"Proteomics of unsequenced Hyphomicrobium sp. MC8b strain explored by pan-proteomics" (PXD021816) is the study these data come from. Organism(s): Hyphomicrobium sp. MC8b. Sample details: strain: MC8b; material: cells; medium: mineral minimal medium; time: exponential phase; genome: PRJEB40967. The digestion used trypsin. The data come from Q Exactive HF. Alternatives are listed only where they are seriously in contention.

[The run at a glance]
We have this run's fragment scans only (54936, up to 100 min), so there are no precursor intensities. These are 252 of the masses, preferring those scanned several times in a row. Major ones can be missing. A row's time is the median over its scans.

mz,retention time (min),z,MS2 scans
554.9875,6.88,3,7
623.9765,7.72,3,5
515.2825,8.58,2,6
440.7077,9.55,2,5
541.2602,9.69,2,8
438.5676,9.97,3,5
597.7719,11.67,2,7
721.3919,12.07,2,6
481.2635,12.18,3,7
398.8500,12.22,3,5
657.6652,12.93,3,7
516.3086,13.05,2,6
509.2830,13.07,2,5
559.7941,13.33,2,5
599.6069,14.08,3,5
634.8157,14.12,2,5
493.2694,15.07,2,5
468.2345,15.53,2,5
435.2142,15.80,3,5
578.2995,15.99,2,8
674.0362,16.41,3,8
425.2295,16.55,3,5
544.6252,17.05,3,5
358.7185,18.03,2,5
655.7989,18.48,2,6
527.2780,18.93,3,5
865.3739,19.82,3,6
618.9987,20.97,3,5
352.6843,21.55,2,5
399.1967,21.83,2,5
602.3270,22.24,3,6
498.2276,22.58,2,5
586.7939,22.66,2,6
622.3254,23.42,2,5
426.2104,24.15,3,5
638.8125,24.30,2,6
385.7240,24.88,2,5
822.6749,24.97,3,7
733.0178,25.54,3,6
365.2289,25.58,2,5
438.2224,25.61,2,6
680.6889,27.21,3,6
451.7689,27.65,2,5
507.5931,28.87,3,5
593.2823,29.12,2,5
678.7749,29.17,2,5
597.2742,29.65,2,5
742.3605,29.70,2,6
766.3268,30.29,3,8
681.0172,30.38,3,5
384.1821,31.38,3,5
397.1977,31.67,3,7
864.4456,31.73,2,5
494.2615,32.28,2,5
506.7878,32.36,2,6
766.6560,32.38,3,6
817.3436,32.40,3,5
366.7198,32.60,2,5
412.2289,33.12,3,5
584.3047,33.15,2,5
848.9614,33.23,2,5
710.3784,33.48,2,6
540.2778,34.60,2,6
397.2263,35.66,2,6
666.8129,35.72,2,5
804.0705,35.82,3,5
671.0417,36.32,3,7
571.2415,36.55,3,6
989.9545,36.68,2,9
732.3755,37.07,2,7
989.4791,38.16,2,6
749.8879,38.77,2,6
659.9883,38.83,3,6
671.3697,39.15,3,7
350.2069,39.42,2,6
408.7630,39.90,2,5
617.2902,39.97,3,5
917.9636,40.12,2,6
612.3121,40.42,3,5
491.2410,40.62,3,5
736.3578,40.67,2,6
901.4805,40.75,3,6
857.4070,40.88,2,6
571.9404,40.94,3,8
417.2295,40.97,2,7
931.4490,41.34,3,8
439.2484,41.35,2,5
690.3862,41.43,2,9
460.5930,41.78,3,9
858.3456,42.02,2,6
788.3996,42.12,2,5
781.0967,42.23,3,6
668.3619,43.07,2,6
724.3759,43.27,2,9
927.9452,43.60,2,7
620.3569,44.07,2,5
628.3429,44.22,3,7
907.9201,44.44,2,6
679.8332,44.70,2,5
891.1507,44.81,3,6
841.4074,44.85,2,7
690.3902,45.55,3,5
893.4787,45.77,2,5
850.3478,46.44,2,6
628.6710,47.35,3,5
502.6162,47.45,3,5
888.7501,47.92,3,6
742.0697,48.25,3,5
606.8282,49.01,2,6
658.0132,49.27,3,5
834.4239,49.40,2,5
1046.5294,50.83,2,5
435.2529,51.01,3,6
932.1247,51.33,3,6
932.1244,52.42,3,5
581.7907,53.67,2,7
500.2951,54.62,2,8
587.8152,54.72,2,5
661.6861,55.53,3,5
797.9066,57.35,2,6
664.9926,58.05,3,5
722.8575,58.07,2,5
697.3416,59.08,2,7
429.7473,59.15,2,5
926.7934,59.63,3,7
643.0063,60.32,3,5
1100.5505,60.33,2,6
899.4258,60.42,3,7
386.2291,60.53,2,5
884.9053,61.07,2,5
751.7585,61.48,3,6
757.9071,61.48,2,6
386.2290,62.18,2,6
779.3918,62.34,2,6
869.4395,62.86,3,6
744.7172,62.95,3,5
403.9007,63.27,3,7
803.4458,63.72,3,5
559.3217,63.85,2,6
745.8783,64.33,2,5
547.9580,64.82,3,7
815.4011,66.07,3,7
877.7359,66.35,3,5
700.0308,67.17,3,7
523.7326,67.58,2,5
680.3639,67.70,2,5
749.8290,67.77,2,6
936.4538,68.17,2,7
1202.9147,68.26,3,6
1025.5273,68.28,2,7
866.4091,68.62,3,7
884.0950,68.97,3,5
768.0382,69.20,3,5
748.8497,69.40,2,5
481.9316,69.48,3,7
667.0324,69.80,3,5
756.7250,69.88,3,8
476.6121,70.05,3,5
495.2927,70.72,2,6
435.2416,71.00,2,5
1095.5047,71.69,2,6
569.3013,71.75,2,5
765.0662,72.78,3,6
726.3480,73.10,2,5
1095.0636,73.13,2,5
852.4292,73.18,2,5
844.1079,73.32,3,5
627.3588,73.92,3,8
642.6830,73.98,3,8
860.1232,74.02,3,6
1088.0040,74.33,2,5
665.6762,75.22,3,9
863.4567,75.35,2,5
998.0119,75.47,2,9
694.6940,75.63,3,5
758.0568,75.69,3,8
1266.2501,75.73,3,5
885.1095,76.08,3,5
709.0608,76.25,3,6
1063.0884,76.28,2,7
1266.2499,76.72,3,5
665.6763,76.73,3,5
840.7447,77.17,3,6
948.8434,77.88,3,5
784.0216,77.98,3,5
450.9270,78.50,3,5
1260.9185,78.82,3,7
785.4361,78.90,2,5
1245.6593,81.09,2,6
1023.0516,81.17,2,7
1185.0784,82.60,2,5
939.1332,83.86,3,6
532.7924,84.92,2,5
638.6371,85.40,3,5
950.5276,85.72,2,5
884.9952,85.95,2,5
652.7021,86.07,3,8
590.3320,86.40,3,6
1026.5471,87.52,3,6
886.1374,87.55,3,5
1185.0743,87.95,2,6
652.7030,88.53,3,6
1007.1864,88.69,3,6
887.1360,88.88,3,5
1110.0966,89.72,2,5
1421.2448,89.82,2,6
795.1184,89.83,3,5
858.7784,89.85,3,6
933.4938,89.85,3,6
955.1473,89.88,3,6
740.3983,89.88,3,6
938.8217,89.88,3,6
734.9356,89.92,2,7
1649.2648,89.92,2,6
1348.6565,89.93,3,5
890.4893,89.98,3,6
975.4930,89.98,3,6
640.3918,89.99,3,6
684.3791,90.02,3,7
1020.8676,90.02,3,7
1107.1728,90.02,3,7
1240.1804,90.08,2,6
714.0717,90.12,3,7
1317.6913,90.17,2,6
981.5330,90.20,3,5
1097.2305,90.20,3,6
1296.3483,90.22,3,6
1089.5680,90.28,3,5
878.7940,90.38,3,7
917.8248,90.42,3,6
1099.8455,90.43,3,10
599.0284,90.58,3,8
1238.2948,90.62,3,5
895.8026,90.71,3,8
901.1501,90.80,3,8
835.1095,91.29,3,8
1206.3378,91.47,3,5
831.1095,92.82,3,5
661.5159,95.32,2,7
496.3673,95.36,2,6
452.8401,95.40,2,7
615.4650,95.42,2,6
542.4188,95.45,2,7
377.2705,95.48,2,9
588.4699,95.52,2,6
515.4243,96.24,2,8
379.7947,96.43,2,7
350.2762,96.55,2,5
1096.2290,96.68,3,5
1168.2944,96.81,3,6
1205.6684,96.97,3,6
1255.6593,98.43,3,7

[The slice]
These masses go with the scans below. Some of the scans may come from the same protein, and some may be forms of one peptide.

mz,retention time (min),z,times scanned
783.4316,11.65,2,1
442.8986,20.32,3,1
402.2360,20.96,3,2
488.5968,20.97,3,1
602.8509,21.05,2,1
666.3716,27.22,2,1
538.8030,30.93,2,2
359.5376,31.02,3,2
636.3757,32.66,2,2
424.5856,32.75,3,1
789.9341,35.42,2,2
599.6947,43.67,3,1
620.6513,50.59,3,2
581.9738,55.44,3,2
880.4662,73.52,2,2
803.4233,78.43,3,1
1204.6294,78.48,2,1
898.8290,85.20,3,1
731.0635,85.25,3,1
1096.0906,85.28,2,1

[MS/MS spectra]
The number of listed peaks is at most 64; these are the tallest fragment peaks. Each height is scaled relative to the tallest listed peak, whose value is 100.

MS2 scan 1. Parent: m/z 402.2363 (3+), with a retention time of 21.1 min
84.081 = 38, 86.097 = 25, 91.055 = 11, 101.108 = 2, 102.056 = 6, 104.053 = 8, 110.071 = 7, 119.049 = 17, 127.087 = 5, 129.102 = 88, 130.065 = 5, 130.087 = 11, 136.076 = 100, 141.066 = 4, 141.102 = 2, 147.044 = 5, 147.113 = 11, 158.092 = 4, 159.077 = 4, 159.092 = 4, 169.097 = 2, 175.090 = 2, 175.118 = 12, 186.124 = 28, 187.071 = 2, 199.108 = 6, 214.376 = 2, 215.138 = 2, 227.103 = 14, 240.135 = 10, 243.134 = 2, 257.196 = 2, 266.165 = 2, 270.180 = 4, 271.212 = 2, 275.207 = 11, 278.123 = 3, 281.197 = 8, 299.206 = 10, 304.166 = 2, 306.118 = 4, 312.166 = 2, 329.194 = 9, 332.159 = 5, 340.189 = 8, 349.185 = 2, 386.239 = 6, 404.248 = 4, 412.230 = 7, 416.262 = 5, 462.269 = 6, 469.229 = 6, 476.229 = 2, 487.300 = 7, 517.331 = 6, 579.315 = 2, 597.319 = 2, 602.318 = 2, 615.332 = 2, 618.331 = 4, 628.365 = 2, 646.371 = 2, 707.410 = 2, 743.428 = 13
Peak identities: 84.081 K-NH3 immonium, 86.097 L/I immonium, 101.108 K immonium, 102.056 E immonium, 129.102 y1-H2O+, 130.087 y1-NH3+, 136.076 Y immonium, 147.113 y1+, 257.196 y2-H2O+, 275.207 y2+, 299.206 int(GKI), 332.159 b3-NH3+, 349.185 b3+, 386.239 y3-H2O+, 404.248 y3+, 462.269 b4+, 469.229 int(PELE), 517.331 y4+, 597.319 int(PELEK), 628.365 y5-H2O+, 646.371 y5+, 743.428 y6+
Best hit: YGKIPELEKK
Confidence: 0.99
From: Chaperone protein ClpB (clpB, N0BHX2, Hyphomicrobium denitrificans)

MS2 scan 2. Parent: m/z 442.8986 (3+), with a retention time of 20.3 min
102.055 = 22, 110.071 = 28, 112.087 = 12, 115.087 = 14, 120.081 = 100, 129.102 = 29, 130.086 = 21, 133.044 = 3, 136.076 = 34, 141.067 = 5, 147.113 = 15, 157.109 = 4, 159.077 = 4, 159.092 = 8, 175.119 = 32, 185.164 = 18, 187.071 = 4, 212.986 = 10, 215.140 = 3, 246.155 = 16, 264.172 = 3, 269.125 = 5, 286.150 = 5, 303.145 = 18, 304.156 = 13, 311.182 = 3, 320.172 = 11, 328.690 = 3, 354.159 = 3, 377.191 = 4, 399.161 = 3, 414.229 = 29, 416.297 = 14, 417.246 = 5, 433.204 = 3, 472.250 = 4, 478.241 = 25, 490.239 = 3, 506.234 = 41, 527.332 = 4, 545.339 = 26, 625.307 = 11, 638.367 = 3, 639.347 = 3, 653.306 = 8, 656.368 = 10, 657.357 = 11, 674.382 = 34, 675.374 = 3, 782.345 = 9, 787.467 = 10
Peak identities: 102.055 E immonium, 112.087 R-NH3 immonium, 120.081 F immonium, 129.102 y1-H2O+, 130.086 y1-NH3+, 136.076 Y immonium, 147.113 y1+, 159.077 int(GE-CO), 187.071 int(GE), 264.172 y4-H2O++, 286.150 int(ER), 303.145 b2-NH3+, 320.172 b2+, 328.690 y5-H2O++, 377.191 b3+, 416.297 y3+, 478.241 a4+, 490.239 int(RGEF), 506.234 b4+, 527.332 y4-H2O+, 545.339 y4+, 625.307 a5+, 653.306 b5+, 656.368 y5-H2O+, 657.357 y5-NH3+, 674.382 y5+, 782.345 b6+
Best hit: YRGEFEERLK
Confidence: 0.99
From: Chaperone protein ClpB (clpB, N0BHX2, Hyphomicrobium denitrificans)

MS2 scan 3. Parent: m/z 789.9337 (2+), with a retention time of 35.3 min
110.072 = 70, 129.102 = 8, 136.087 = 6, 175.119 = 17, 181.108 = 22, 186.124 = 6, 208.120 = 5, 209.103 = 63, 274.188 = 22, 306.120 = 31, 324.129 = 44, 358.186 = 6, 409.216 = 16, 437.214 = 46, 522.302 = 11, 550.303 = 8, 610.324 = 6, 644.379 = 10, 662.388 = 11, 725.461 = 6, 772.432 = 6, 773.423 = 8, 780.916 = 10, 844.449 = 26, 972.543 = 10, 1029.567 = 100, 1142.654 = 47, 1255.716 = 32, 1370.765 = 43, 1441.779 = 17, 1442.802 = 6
Peak identities: nothing assigned
Best hit: none found

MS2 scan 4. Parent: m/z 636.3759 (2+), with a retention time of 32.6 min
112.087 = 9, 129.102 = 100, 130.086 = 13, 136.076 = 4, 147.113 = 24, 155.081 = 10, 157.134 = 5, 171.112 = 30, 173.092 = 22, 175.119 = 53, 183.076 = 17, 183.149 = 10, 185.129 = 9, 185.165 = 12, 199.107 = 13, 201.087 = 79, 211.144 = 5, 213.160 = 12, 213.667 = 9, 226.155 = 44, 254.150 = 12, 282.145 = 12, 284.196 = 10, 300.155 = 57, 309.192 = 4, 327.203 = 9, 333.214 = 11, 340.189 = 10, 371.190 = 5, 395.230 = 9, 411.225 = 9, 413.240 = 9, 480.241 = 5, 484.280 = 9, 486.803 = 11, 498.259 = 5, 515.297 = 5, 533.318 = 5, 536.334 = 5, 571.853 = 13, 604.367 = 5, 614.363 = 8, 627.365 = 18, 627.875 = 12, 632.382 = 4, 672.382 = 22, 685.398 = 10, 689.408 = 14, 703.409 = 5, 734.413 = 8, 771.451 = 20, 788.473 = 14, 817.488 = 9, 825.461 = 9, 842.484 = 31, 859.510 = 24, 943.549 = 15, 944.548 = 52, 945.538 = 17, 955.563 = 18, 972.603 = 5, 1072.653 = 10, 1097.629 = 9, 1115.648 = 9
Peak identities: 112.087 R-NH3 immonium, 157.134 int(IA-CO), 171.112 int(AV), 173.092 a2+, 175.119 y1+, 183.076 b2-H2O+, 185.129 int(IA), 185.165 int(VI-CO), 201.087 b2+, 213.160 int(VI), 282.145 b3-H2O+, 284.196 int(AVI), 300.155 b3+, 395.230 b4-H2O+, 413.240 b4+, 484.280 b5+, 486.803 y9++, 536.334 y10++, 571.853 y11++, 627.365 precursor-H2O++, 672.382 y6-NH3+, 689.408 y6+, 771.451 y7-NH3+, 788.473 y7+, 842.484 y8-NH3+, 859.510 y8+, 955.563 y9-NH3+, 972.603 y9+, 1097.629 b11+
Best hit: EAVIAVSTAVRR
Confidence: 0.99
From: Chaperone protein ClpB (clpB, N0BHX2, Hyphomicrobium denitrificans)

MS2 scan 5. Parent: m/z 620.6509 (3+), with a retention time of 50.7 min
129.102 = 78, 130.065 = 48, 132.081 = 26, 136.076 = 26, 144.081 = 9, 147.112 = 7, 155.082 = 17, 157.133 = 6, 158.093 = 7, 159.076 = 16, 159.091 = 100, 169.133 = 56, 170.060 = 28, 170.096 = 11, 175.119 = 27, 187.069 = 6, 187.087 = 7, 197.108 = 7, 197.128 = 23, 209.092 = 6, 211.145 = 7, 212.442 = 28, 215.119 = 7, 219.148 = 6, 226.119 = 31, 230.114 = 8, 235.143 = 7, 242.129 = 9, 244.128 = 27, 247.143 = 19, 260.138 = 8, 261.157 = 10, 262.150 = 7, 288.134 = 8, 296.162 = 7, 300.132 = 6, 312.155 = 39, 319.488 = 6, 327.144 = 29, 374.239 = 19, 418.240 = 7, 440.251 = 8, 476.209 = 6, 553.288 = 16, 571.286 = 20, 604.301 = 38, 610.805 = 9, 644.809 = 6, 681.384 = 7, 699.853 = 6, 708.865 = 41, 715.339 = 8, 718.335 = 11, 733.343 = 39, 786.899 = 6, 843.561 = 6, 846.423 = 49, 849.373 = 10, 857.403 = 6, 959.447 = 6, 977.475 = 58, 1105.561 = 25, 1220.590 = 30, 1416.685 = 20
Peak identities: 129.102 y1-H2O+, 147.112 y1+, 159.076 int(TG), 159.091 W immonium, 169.133 int(VP-CO), 187.069 int(EG), 197.128 int(VP), 244.128 y2-H2O+, 260.138 a2+, 288.134 b2+, 312.155 int(PVD), 327.144 b3-H2O+, 418.240 y3+, 440.251 int(PVDK), 553.288 y9++, 571.286 int(PVDKM), 604.301 y5+, 610.805 y10++, 699.853 y12-H2O++, 708.865 y12++, 715.339 y6-H2O+, 733.343 y6+, 786.899 y14++, 846.423 y7+, 857.403 b15++, 959.447 y8-H2O+, 977.475 y8+, 1105.561 y9+, 1220.590 y10+
Best hit: WTGVPVDKMLEGERDK
Confidence: 0.99
From: Chaperone protein ClpB (clpB, N0BHX2, Hyphomicrobium denitrificans)

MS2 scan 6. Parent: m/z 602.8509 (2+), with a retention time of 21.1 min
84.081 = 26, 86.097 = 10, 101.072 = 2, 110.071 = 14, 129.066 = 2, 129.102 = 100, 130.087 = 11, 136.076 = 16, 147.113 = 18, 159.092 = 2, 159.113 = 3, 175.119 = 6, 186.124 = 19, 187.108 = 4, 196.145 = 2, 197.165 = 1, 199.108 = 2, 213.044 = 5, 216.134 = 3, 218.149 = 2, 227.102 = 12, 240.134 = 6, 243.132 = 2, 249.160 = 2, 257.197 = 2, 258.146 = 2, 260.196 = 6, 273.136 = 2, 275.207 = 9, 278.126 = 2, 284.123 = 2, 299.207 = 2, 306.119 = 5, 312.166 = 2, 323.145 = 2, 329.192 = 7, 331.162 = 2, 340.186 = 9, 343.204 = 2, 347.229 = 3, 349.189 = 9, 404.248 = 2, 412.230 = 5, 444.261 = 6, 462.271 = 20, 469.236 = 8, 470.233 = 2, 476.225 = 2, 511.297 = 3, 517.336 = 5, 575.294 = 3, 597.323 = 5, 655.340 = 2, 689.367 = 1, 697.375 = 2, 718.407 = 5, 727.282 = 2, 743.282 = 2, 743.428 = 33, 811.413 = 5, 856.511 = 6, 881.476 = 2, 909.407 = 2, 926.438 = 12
Same neutral mass as scan 1, at another charge and at about the same time. Recurring here: that scan's b3+, b4+, y1+, y2+, y3+, y4+ and y6+.
Peak identities: 84.081 K-NH3 immonium, 86.097 L/I immonium, 129.102 y1-H2O+, 130.087 y1-NH3+, 136.076 Y immonium, 147.113 y1+, 257.197 y2-H2O+, 275.207 y2+, 299.207 int(GKI), 340.186 int(IPE), 349.189 b3+, 404.248 y3+, 444.261 b4-H2O+, 462.271 b4+, 517.336 y4+, 597.323 int(PELEK), 743.428 y6+, 856.511 y7+
Best hit: YGKIPELEKK
Confidence: 0.99
From: Chaperone protein ClpB (clpB, N0BHX2, Hyphomicrobium denitrificans)

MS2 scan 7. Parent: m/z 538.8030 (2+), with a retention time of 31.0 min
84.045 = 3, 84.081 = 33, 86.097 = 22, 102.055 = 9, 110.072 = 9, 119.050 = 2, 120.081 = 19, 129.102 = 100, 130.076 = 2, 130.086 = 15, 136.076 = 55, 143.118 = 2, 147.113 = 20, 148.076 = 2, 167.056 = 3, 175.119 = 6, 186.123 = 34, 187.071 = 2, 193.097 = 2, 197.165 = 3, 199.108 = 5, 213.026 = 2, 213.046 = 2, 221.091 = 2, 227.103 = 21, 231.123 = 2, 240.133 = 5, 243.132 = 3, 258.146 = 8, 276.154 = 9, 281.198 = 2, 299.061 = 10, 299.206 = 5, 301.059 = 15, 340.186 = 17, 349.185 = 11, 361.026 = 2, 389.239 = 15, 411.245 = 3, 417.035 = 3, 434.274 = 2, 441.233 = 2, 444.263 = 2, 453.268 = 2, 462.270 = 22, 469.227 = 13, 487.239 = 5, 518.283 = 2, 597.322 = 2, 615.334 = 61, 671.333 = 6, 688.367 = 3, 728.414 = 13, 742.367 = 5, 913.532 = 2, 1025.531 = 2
Against scan 1, this peptide measures about 128.10 Da lighter. Shared peaks include scan 1's b3+, b4+ and y1+. Shifted by that mass: scan 1's y3+ to 276.154 (y2+ here), y4+ to 389.239 (y3+ here), y5+ to 518.283 (y4+ here), y6+ to 615.334 (y5+ here).
Peak identities: 84.045 E-H2O immonium, 84.081 K-NH3 immonium, 86.097 L/I immonium, 102.055 E immonium, 129.102 y1-H2O+, 130.086 y1-NH3+, 136.076 Y immonium, 147.113 y1+, 186.123 int(GK), 193.097 a2+, 199.108 int(PE-CO), 221.091 b2+, 227.103 int(PE), 243.132 int(EL), 258.146 y2-H2O+, 276.154 y2+, 299.206 int(GKI), 340.186 int(IPE), 349.185 b3+, 389.239 y3+, 434.274 a4+, 444.263 b4-H2O+, 453.268 int(IPEL), 462.270 b4+, 469.227 int(PELE), 518.283 y4+, 597.322 y5-H2O+, 615.334 y5+, 671.333 b6-NH3+, 688.367 b6+, 728.414 y6+, 913.532 y8+
Best hit: YGKIPELEK
Confidence: 0.99
From: Chaperone protein ClpB (clpB, N0BHX2, Hyphomicrobium denitrificans)

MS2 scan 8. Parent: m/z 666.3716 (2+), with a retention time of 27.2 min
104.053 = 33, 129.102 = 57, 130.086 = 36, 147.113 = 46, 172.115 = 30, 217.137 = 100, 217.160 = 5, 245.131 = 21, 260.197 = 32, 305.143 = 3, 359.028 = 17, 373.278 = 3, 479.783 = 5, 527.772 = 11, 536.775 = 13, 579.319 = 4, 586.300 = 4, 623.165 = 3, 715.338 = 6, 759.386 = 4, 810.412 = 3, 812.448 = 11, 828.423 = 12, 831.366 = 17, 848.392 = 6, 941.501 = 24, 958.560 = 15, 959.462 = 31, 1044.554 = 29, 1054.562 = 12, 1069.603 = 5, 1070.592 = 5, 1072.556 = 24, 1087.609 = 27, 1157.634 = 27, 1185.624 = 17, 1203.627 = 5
Peak identities: 104.053 M immonium, 129.102 y1-H2O+, 130.086 y1-NH3+, 147.113 y1+, 217.137 a2+, 245.131 b2+, 260.197 y2+, 373.278 y3+, 479.783 y8++, 527.772 b9-H2O++, 536.775 b9++, 831.366 b7+, 958.560 y8+, 959.462 b8+, 1044.554 a9+, 1069.603 y9-H2O+, 1070.592 y9-NH3+, 1072.556 b9+, 1087.609 y9+, 1157.634 a10+, 1185.624 b10+
Best hit: MLEGERDKLLK
Confidence: 0.99
From: Chaperone protein ClpB (clpB, N0BHX2, Hyphomicrobium denitrificans)

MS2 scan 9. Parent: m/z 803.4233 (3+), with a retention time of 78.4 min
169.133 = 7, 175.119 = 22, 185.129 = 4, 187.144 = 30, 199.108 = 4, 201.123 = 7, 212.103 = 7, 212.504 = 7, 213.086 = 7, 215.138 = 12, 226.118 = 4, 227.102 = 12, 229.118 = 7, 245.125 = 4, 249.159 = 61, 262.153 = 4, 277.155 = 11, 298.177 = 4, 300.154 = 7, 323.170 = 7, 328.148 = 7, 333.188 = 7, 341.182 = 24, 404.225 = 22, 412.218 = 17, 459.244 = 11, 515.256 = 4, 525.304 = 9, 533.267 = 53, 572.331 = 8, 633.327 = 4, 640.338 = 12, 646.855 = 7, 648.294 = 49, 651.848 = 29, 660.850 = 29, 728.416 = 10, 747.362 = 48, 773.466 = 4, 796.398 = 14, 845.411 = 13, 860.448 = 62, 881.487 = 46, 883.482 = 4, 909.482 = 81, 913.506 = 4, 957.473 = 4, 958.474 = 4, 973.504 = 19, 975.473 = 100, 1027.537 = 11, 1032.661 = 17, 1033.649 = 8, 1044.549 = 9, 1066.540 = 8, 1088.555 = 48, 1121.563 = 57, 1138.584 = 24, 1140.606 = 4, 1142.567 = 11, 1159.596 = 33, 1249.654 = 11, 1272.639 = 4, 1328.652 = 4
Peak identities: 175.119 y1+, 185.129 int(AI), 187.144 int(IT-CO), 201.123 int(ID-CO), 213.086 int(PD), 215.138 int(IT), 229.118 int(ID), 245.125 y2-NH3+, 249.159 a2+, 262.153 y2+, 277.155 b2+, 300.154 int(AID), 333.188 y3+, 341.182 int(PDK), 404.225 y4+, 412.218 int(PDKA), 515.256 y5-H2O+, 525.304 int(PDKAI), 533.267 y5+, 648.294 y6+, 651.848 b11-H2O++, 660.850 b11++, 747.362 y7+, 796.398 b6+, 860.448 y8+, 881.487 a7+, 909.482 b7+, 975.473 y9+, 1088.555 y10+, 1121.563 b9+, 1142.567 y11-NH3+, 1159.596 y11+, 1249.654 b10+
Best hit: YITDRFLPDKAIDLVDEAASR
Confidence: 0.99
From: Chaperone protein ClpB (clpB, N0BHX2, Hyphomicrobium denitrificans)

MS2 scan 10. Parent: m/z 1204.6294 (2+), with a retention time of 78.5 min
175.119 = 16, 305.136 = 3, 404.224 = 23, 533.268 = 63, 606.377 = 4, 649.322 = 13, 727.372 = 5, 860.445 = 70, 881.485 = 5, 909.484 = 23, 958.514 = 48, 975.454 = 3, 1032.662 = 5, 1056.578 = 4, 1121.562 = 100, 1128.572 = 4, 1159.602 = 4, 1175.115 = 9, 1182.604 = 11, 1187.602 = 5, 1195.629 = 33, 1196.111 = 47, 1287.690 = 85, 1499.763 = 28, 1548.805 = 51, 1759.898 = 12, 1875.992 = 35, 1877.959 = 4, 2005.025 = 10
Same neutral mass as scan 9, at another charge and at about the same time. Recurring here: that scan's b7+, b9+, y1+, y4+, y5+, y8+ and y11+.
Peak identities: 175.119 y1+, 404.224 y4+, 533.268 y5+, 649.322 b5+, 860.445 y8+, 881.485 a7+, 909.484 b7+, 958.514 y17++, 1121.562 b9+, 1159.602 y11+, 1195.629 precursor-H2O++, 1196.111 precursor-NH3++, 1287.690 y12+, 1499.763 y14+, 1548.805 b13+, 1875.992 b16+, 2005.025 b17+
Best hit: YITDRFLPDKAIDLVDEAASR
Confidence: 0.90
From: Chaperone protein ClpB (clpB, N0BHX2, Hyphomicrobium denitrificans)

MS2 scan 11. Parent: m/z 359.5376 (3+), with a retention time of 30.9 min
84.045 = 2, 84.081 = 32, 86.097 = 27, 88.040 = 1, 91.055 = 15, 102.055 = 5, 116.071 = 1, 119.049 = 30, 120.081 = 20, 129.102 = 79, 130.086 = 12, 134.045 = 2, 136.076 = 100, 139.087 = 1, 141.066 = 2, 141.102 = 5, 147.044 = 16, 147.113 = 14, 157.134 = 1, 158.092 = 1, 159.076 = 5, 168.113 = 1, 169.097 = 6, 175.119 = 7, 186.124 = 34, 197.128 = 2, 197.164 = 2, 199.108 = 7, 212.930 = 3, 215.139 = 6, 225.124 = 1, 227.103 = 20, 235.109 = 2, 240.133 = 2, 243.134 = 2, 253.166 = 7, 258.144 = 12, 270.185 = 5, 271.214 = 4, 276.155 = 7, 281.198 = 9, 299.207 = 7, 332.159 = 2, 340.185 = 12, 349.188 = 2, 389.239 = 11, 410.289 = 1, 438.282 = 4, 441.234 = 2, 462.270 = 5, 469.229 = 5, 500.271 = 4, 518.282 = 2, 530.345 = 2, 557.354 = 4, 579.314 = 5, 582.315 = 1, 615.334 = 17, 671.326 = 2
The same neutral mass as scan 7, in a different charge state and at about the same time. Recurring here: scan 7's b3+, b4+, y1+, y2+, y3+, y4+ and y5+.
Peak identities: 84.045 E-H2O immonium, 84.081 K-NH3 immonium, 86.097 L/I immonium, 102.055 E immonium, 129.102 y1-H2O+, 130.086 y1-NH3+, 136.076 Y immonium, 147.113 y1+, 258.144 y2-H2O+, 276.155 y2+, 299.207 int(GKI), 332.159 b3-NH3+, 340.185 int(IPE), 349.188 b3+, 389.239 y3+, 462.270 b4+, 469.229 int(PELE), 500.271 y4-H2O+, 518.282 y4+, 615.334 y5+
Best hit: YGKIPELEK
Confidence: 0.99
From: Chaperone protein ClpB (clpB, N0BHX2, Hyphomicrobium denitrificans)

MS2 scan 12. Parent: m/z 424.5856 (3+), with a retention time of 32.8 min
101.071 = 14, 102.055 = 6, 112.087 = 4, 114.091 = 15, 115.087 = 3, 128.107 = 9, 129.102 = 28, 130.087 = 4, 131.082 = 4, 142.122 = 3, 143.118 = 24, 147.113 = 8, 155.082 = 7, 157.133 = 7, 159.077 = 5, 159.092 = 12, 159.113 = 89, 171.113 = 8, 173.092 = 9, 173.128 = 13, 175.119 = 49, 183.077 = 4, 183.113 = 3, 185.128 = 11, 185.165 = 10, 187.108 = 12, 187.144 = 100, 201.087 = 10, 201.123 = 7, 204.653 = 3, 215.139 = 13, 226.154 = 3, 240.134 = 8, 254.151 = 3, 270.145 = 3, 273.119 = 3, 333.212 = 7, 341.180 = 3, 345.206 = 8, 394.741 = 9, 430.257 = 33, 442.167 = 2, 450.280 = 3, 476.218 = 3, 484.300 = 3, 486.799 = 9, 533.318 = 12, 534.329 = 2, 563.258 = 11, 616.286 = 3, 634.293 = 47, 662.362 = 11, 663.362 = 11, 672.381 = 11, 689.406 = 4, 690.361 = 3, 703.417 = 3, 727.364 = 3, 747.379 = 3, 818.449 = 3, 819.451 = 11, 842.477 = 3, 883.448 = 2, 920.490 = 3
The same neutral mass as scan 4, at another charge and at about the same time. The peaks in common include that scan's b2+, y1+, y6+ and y9++.
Peak identities: 102.055 a1+, 112.087 R-NH3 immonium, 173.092 a2+, 175.119 y1+, 183.077 b2-H2O+, 201.087 b2+, 345.206 y6++, 394.741 y7++, 430.257 y8++, 484.300 y4-NH3+, 486.799 y9++, 672.381 y6-NH3+, 689.406 y6+
Best hit: EAVIAVSTAVRR
Confidence: 0.99
From: Chaperone protein ClpB (clpB, N0BHX2, Hyphomicrobium denitrificans)

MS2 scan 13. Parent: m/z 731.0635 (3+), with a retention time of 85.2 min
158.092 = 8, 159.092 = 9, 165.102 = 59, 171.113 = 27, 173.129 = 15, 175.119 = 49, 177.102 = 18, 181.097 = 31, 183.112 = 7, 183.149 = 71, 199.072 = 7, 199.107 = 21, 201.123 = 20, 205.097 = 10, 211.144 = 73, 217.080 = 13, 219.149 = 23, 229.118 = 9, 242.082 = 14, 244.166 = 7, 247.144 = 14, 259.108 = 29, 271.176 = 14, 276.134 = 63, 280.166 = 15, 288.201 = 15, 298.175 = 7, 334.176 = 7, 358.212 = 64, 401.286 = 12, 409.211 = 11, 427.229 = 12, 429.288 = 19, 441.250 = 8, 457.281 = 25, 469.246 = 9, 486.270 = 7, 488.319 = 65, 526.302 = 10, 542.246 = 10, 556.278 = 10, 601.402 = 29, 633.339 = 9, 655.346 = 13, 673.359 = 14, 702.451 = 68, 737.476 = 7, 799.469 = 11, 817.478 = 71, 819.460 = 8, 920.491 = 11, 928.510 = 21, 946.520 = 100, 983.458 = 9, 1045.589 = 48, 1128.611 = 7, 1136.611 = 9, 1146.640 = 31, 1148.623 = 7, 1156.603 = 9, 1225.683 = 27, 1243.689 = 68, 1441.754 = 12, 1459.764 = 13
Peak identities: 158.092 y1-NH3+, 171.113 int(PT-CO), 173.129 int(TV-CO), 175.119 y1+, 181.097 int(PT-H2O), 183.112 int(TV-H2O), 183.149 int(PI-CO), 199.072 int(SE-H2O), 199.107 int(PT), 201.123 int(TV), 211.144 int(PI), 217.080 int(SE), 219.149 int(FV-CO), 229.118 int(VE), 247.144 int(FV), 259.108 b2-NH3+, 271.176 y2-NH3+, 276.134 b2+, 280.166 int(PTV-H2O), 288.201 y2+, 298.175 int(PTV), 334.176 int(FVS), 358.212 int(PIF), 401.286 y3+, 457.281 int(PIFV), 469.246 b4-NH3+, 486.270 b4+, 488.319 y4+, 542.246 int(PTVED), 601.402 y5+, 633.339 b5+, 673.359 int(PIFVSE), 702.451 y6+, 799.469 y7-H2O+, 817.478 y7+, 928.510 y8-H2O+, 946.520 y8+, 1045.589 y9+, 1146.640 y10+, 1225.683 y11-H2O+, 1243.689 y11+, 1441.754 y13-H2O+, 1459.764 y13+
Best hit: FQPIFVSEPTVEDTISILR
Confidence: 0.99
From: Chaperone protein ClpB (clpB, N0BHX2, Hyphomicrobium denitrificans)

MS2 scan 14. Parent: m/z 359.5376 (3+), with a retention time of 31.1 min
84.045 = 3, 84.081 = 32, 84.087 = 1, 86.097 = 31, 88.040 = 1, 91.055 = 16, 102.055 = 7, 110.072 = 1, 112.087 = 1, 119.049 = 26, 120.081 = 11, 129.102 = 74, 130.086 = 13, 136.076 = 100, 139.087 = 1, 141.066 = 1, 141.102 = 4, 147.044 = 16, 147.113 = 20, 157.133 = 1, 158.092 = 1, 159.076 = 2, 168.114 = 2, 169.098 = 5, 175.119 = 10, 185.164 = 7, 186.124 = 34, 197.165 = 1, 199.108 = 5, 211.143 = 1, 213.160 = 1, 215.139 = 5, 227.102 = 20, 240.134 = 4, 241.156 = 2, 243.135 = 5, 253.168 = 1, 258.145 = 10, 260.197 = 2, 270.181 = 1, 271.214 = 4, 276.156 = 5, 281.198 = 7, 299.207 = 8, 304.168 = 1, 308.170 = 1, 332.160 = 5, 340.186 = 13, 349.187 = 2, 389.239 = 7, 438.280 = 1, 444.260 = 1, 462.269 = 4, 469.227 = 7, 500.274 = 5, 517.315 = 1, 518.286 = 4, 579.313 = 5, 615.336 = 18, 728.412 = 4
Same precursor as scan 11 and at about the same time. The peaks in common include that scan's b3+, b4+, y1+, y2+, y3+, y4+ and y5+.
Peak identities: 84.045 E-H2O immonium, 84.081 K-NH3 immonium, 86.097 L/I immonium, 102.055 E immonium, 129.102 y1-H2O+, 130.086 y1-NH3+, 136.076 Y immonium, 147.113 y1+, 258.145 y2-H2O+, 276.156 y2+, 299.207 int(GKI), 308.170 y5++, 332.160 b3-NH3+, 340.186 int(IPE), 349.187 b3+, 389.239 y3+, 444.260 b4-H2O+, 462.269 b4+, 469.227 int(PELE), 500.274 y4-H2O+, 518.286 y4+, 615.336 y5+, 728.412 y6+
Best hit: YGKIPELEK
Confidence: 0.99
From: Chaperone protein ClpB (clpB, N0BHX2, Hyphomicrobium denitrificans)

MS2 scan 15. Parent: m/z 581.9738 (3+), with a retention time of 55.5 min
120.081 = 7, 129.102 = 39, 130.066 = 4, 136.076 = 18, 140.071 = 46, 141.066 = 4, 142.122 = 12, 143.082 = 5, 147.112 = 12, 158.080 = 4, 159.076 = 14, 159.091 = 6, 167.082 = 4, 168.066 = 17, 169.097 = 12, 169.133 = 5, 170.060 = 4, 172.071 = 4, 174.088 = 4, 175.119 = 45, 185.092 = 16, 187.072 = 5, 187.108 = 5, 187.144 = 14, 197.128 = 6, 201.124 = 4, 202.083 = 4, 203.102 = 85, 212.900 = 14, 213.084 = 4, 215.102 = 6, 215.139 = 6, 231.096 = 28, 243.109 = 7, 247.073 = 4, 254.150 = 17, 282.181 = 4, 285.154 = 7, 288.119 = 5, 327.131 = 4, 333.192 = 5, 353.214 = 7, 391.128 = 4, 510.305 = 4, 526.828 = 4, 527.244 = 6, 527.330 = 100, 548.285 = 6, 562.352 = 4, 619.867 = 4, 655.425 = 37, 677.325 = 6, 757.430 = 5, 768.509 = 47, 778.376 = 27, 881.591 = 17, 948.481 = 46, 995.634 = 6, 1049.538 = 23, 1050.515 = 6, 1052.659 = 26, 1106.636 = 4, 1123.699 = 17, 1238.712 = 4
Peak identities: 159.076 int(EG-CO), 169.097 int(PA), 172.071 int(GN), 175.119 y1+, 187.072 int(EG), 203.102 a2+, 213.084 b2-H2O+, 231.096 b2+, 243.109 int(AGN), 247.073 int(MD), 282.181 int(PAL), 285.154 int(GNL), 288.119 b3+, 391.128 int(GSMD), 510.305 y5-NH3+, 526.828 y10++, 527.330 y5+, 562.352 y11++, 619.867 y12++, 655.425 y6+, 768.509 y7+, 881.591 y8+, 995.634 y9+, 1052.659 y10+, 1123.699 y11+, 1238.712 y12+
Best hit: TEGSMDAGNLLKPALAR
Confidence: 0.99
From: Chaperone protein ClpB (clpB, N0BHX2, Hyphomicrobium denitrificans)
Further peaks fit a co-eluting peptide: ITGITEEIMR, charge 2, m/z 581.81; its peaks: 215.139 b2+, 548.285 y4+, 677.325 y5+, 778.376 y6+, 948.481 y8+

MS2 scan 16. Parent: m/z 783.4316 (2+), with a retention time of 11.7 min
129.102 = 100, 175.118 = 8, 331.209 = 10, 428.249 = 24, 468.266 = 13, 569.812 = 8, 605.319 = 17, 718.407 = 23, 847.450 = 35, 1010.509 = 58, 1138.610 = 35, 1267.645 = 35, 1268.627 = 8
Peak identities: 175.118 y1+, 331.209 y3+, 428.249 b4+, 468.266 y4+, 569.812 y9++, 605.319 y5+, 718.407 y6+, 847.450 y7+, 1010.509 y8+, 1138.610 y9+, 1267.645 y10+
Best hit: GLKEKYELHHGVR
Confidence: 0.99
From: Chaperone protein ClpB (clpB, N0BHX2, Hyphomicrobium denitrificans)

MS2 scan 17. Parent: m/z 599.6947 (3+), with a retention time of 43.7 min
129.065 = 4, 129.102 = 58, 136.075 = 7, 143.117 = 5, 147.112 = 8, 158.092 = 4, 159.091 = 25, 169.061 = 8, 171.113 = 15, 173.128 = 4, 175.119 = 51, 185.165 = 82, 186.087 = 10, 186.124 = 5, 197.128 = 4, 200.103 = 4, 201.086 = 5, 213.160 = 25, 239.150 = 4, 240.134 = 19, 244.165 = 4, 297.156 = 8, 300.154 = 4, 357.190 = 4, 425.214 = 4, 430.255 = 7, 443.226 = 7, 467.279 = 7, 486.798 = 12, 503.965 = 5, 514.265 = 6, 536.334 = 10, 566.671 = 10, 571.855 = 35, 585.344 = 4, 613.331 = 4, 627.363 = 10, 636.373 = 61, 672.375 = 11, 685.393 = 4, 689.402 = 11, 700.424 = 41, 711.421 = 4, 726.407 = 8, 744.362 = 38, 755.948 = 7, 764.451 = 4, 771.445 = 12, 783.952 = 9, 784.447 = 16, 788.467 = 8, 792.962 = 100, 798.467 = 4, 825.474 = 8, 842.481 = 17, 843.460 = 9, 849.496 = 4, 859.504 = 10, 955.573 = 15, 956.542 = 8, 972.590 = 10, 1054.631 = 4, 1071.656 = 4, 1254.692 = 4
Against scan 4, the neutral mass is about 525.33 Da heavier. Recurring here: scan 4's y1+, y6+, y7+, y8+, y9+, y9++, y10++ and y11++. Shifted by that mass: scan 4's b2+ to 726.407 (b7+ here), b3+ to 825.474 (b8+ here).
Peak identities: 143.117 int(IG-CO), 158.092 y1-NH3+, 171.113 int(IG), 175.119 y1+, 185.165 a2+, 186.087 int(GQ), 201.086 int(EA), 213.160 b2+, 300.154 int(EAV), 430.255 y8++, 443.226 int(GQKE), 486.798 y9++, 536.334 y10++, 566.671 y16+++, 571.855 y11++, 585.344 y5-NH3+, 627.363 y12-H2O++, 636.373 y12++, 672.375 y6-NH3+, 689.402 y6+, 700.424 y13++, 726.407 b7+, 755.948 y14-NH3++, 764.451 y14++, 771.445 y7-NH3+, 783.952 y15-H2O++, 784.447 y15-NH3++, 788.467 y7+, 792.962 y15++, 825.474 b8+, 842.481 y8-NH3+, 849.496 y16++, 859.504 y8+, 955.573 y9-NH3+, 972.590 y9+, 1054.631 y10-NH3+, 1071.656 y10+, 1254.692 y12-NH3+
Best hit: VIGQKEAVIAVSTAVRR
Confidence: 0.99
From: Chaperone protein ClpB (clpB, N0BHX2, Hyphomicrobium denitrificans)

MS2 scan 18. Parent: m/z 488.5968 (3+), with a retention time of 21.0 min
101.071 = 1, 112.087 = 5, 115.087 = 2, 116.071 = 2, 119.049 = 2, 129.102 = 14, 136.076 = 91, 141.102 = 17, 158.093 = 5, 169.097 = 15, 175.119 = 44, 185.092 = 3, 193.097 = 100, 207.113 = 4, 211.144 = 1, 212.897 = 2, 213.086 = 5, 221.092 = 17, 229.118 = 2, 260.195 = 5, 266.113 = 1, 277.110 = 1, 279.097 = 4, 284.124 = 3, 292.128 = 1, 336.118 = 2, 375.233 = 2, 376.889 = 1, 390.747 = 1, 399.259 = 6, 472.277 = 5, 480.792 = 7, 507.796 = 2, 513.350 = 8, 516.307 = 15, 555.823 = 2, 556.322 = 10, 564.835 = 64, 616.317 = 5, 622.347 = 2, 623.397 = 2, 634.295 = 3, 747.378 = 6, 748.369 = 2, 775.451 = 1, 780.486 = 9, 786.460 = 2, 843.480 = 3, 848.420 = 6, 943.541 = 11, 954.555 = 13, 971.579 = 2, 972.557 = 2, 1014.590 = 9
Peak identities: 112.087 R-NH3 immonium, 136.076 Y immonium, 141.102 int(PA-CO), 158.093 y1-NH3+, 169.097 int(PA), 175.119 y1+, 185.092 int(DP-CO), 193.097 a2+, 211.144 int(PL), 213.086 int(DP), 221.092 b2+, 279.097 int(YD), 284.124 int(DPA), 292.128 int(AYG), 336.118 b3+, 376.889 y10+++, 390.747 y7-NH3++, 399.259 y7++, 472.277 y8-NH3++, 480.792 y8++, 507.796 y9-NH3++, 513.350 y4+, 516.307 y9++, 556.322 y10-NH3++, 564.835 y10++, 616.317 int(PAYGAR), 622.347 y11++, 780.486 y7-NH3+, 943.541 y8-NH3+, 1014.590 y9-NH3+
Best hit: GYDPAYGARPLKR
Confidence: 0.99
From: Chaperone protein ClpB (clpB, N0BHX2, Hyphomicrobium denitrificans)

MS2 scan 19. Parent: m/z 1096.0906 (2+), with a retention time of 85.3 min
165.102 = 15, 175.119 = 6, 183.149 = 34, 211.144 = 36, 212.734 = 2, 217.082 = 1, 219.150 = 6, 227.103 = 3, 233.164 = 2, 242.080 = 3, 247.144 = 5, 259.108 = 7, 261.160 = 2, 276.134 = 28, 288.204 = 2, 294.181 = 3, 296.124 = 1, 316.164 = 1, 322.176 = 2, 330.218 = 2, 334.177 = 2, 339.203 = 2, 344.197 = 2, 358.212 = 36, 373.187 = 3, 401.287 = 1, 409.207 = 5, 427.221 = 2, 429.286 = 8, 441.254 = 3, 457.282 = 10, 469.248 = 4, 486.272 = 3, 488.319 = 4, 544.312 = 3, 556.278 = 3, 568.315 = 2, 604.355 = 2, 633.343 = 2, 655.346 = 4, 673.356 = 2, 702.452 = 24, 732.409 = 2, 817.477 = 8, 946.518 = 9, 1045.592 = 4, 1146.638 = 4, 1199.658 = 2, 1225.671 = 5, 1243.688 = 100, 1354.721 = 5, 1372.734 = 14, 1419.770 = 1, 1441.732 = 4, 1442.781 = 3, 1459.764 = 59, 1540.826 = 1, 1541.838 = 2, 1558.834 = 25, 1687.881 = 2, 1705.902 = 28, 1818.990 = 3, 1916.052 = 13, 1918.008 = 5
The same neutral mass as scan 13, in a different charge state and at about the same time. The peaks in common include that scan's y4+, y6+, y7+, y8+, y9+, y10+, y11+ and y13+.
Peak identities: 175.119 y1+, 183.149 int(PI-CO), 211.144 int(PI), 217.082 int(SE), 219.150 int(FV-CO), 227.103 int(EP), 233.164 int(IF-CO), 247.144 int(FV), 259.108 b2-NH3+, 261.160 int(IF), 276.134 b2+, 288.204 y2+, 316.164 int(FVS-H2O), 334.177 int(FVS), 339.203 int(QPI), 358.212 int(PIF), 373.187 b3+, 401.287 y3+, 427.221 int(EPTV), 457.282 int(PIFV), 469.248 b4-NH3+, 486.272 b4+, 488.319 y4+, 544.312 int(PIFVS), 633.343 b5+, 673.356 int(PIFVSE), 702.452 y6+, 732.409 b6+, 817.477 y7+, 946.518 y8+, 1045.592 y9+, 1146.638 y10+, 1225.671 y11-H2O+, 1243.688 y11+, 1354.721 y12-H2O+, 1372.734 y12+, 1459.764 y13+, 1540.826 y14-H2O+, 1541.838 y14-H2O+ isotope, 1558.834 y14+, 1687.881 y15-H2O+, 1705.902 y15+, 1818.990 y16+, 1916.052 y17+
Best hit: FQPIFVSEPTVEDTISILR
Confidence: 0.99
From: Chaperone protein ClpB (clpB, N0BHX2, Hyphomicrobium denitrificans)

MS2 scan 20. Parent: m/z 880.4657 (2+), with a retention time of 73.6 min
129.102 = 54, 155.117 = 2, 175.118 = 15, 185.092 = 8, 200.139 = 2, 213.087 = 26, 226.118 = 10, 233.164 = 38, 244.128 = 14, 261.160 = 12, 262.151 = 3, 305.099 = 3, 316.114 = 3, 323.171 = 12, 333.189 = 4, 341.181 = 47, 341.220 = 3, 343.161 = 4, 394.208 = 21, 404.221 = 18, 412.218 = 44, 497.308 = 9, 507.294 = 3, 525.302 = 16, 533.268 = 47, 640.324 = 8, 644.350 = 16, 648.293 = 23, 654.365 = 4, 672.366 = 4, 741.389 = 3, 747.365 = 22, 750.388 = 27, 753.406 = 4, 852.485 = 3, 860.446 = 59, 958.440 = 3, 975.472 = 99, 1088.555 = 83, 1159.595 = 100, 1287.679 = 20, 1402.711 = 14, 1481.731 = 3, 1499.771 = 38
Compared with scan 10, the neutral mass is about 648.33 Da lighter. Recurring here: scan 10's y1+, y4+, y5+, y8+, y11+, y12+ and y14+. Shifted by that mass: scan 10's b7+ to 261.160 (b2+ here).
Peak identities: 175.118 y1+, 185.092 int(PD-CO), 200.139 int(KA), 213.087 int(PD), 233.164 a2+, 244.128 int(DK), 261.160 b2+, 262.151 y2+, 316.114 int(DEA), 333.189 y3+, 341.181 int(PDK), 404.221 y4+, 412.218 int(PDKA), 507.294 b9++, 525.302 int(PDKAI), 533.268 y5+, 644.350 y12++, 648.293 y6+, 654.365 b6-H2O+, 672.366 b6+, 741.389 b14-NH3++, 747.365 y7+, 750.388 y14++, 860.446 y8+, 958.440 y9-NH3+, 975.472 y9+, 1088.555 y10+, 1159.595 y11+, 1287.679 y12+, 1402.711 y13+, 1499.771 y14+
Best hit: FLPDKAIDLVDEAASR
Confidence: 0.99
From: Chaperone protein ClpB (clpB, N0BHX2, Hyphomicrobium denitrificans)

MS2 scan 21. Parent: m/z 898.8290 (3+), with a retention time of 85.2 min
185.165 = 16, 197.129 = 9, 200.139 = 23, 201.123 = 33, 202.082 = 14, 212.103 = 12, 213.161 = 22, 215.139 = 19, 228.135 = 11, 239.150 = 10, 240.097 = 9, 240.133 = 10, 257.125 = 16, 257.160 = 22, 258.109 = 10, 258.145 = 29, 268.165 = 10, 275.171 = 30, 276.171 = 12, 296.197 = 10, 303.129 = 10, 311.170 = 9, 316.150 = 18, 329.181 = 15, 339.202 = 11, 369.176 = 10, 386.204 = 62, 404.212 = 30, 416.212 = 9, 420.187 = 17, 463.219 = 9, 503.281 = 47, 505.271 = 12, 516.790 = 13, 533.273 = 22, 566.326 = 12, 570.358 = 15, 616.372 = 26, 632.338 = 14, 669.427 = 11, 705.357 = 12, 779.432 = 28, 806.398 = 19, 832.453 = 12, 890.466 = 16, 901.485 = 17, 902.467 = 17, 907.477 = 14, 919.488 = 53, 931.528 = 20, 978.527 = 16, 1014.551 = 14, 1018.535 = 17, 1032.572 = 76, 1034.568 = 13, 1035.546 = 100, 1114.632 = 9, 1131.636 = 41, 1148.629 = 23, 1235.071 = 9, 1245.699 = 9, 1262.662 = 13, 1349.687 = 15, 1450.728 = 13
Peak identities: 185.165 int(IV-CO), 197.129 int(TL-H2O), 200.139 int(NI-CO), 201.123 b2+, 202.082 int(SN), 213.161 int(IV), 215.139 int(TL), 228.135 int(NI), 257.160 y2-H2O+, 258.145 y2-NH3+, 275.171 y2+, 276.171 int(FK), 303.129 int(TSN), 311.170 int(NTL-H2O), 316.150 b3+, 329.181 int(NTL), 416.212 int(LTSN), 463.219 b4+, 516.790 b9++, 566.326 b10++, 705.357 b6+, 806.398 b7+, 890.466 y7-NH3+, 901.485 b8-H2O+, 902.467 b8-NH3+, 907.477 y7+, 919.488 b8+, 978.527 y8+, 1014.551 b9-H2O+, 1032.572 b9+, 1035.546 y9+, 1131.636 b10+, 1148.629 y10+, 1262.662 y11+
Best hit: TVDFKNTLIVLTSNIGAE[+14.0157]YLVNQK
Confidence: 0.80
From: Chaperone protein ClpB (clpB, N0BHX2, Hyphomicrobium denitrificans), if the peptide is right

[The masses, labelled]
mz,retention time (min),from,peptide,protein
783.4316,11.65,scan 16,GLKEKYELHHGVR,clpB
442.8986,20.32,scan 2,YRGEFEERLK,clpB
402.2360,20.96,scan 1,YGKIPELEKK,clpB
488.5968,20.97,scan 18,GYDPAYGARPLKR,clpB
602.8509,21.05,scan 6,YGKIPELEKK,clpB
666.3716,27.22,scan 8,MLEGERDKLLK,clpB
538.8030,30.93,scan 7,YGKIPELEK,clpB
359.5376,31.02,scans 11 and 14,YGKIPELEK,clpB
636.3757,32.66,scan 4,EAVIAVSTAVRR,clpB
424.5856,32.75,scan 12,EAVIAVSTAVRR,clpB
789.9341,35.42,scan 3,not assigned,-
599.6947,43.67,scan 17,VIGQKEAVIAVSTAVRR,clpB
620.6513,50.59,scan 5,WTGVPVDKMLEGERDK,clpB
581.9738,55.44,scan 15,TEGSMDAGNLLKPALAR,clpB
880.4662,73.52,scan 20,FLPDKAIDLVDEAASR,clpB
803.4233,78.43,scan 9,YITDRFLPDKAIDLVDEAASR,clpB
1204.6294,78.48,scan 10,YITDRFLPDKAIDLVDEAASR,clpB
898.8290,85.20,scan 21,TVDFKNTLIVLTSNIGAE[+14.0157]YLVNQK (uncertain),"clpB, if the peptide is right"
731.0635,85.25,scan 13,FQPIFVSEPTVEDTISILR,clpB
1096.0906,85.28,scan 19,FQPIFVSEPTVEDTISILR,clpB

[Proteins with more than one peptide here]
- Scans 1, 2, 4, 5, 6, 7, 8, 9, 10, 11, 12, 13, 14, 15, 16, 17, 18, 19 and 20: 13 peptides of Chaperone protein ClpB (clpB, N0BHX2, Hyphomicrobium denitrificans). These scans cover residues 252-261, 290-306, 334-365, 381-401, 504-513, 543-561, 570-586 and 807-819 of its 864 residues. Scan 21 may belong here too.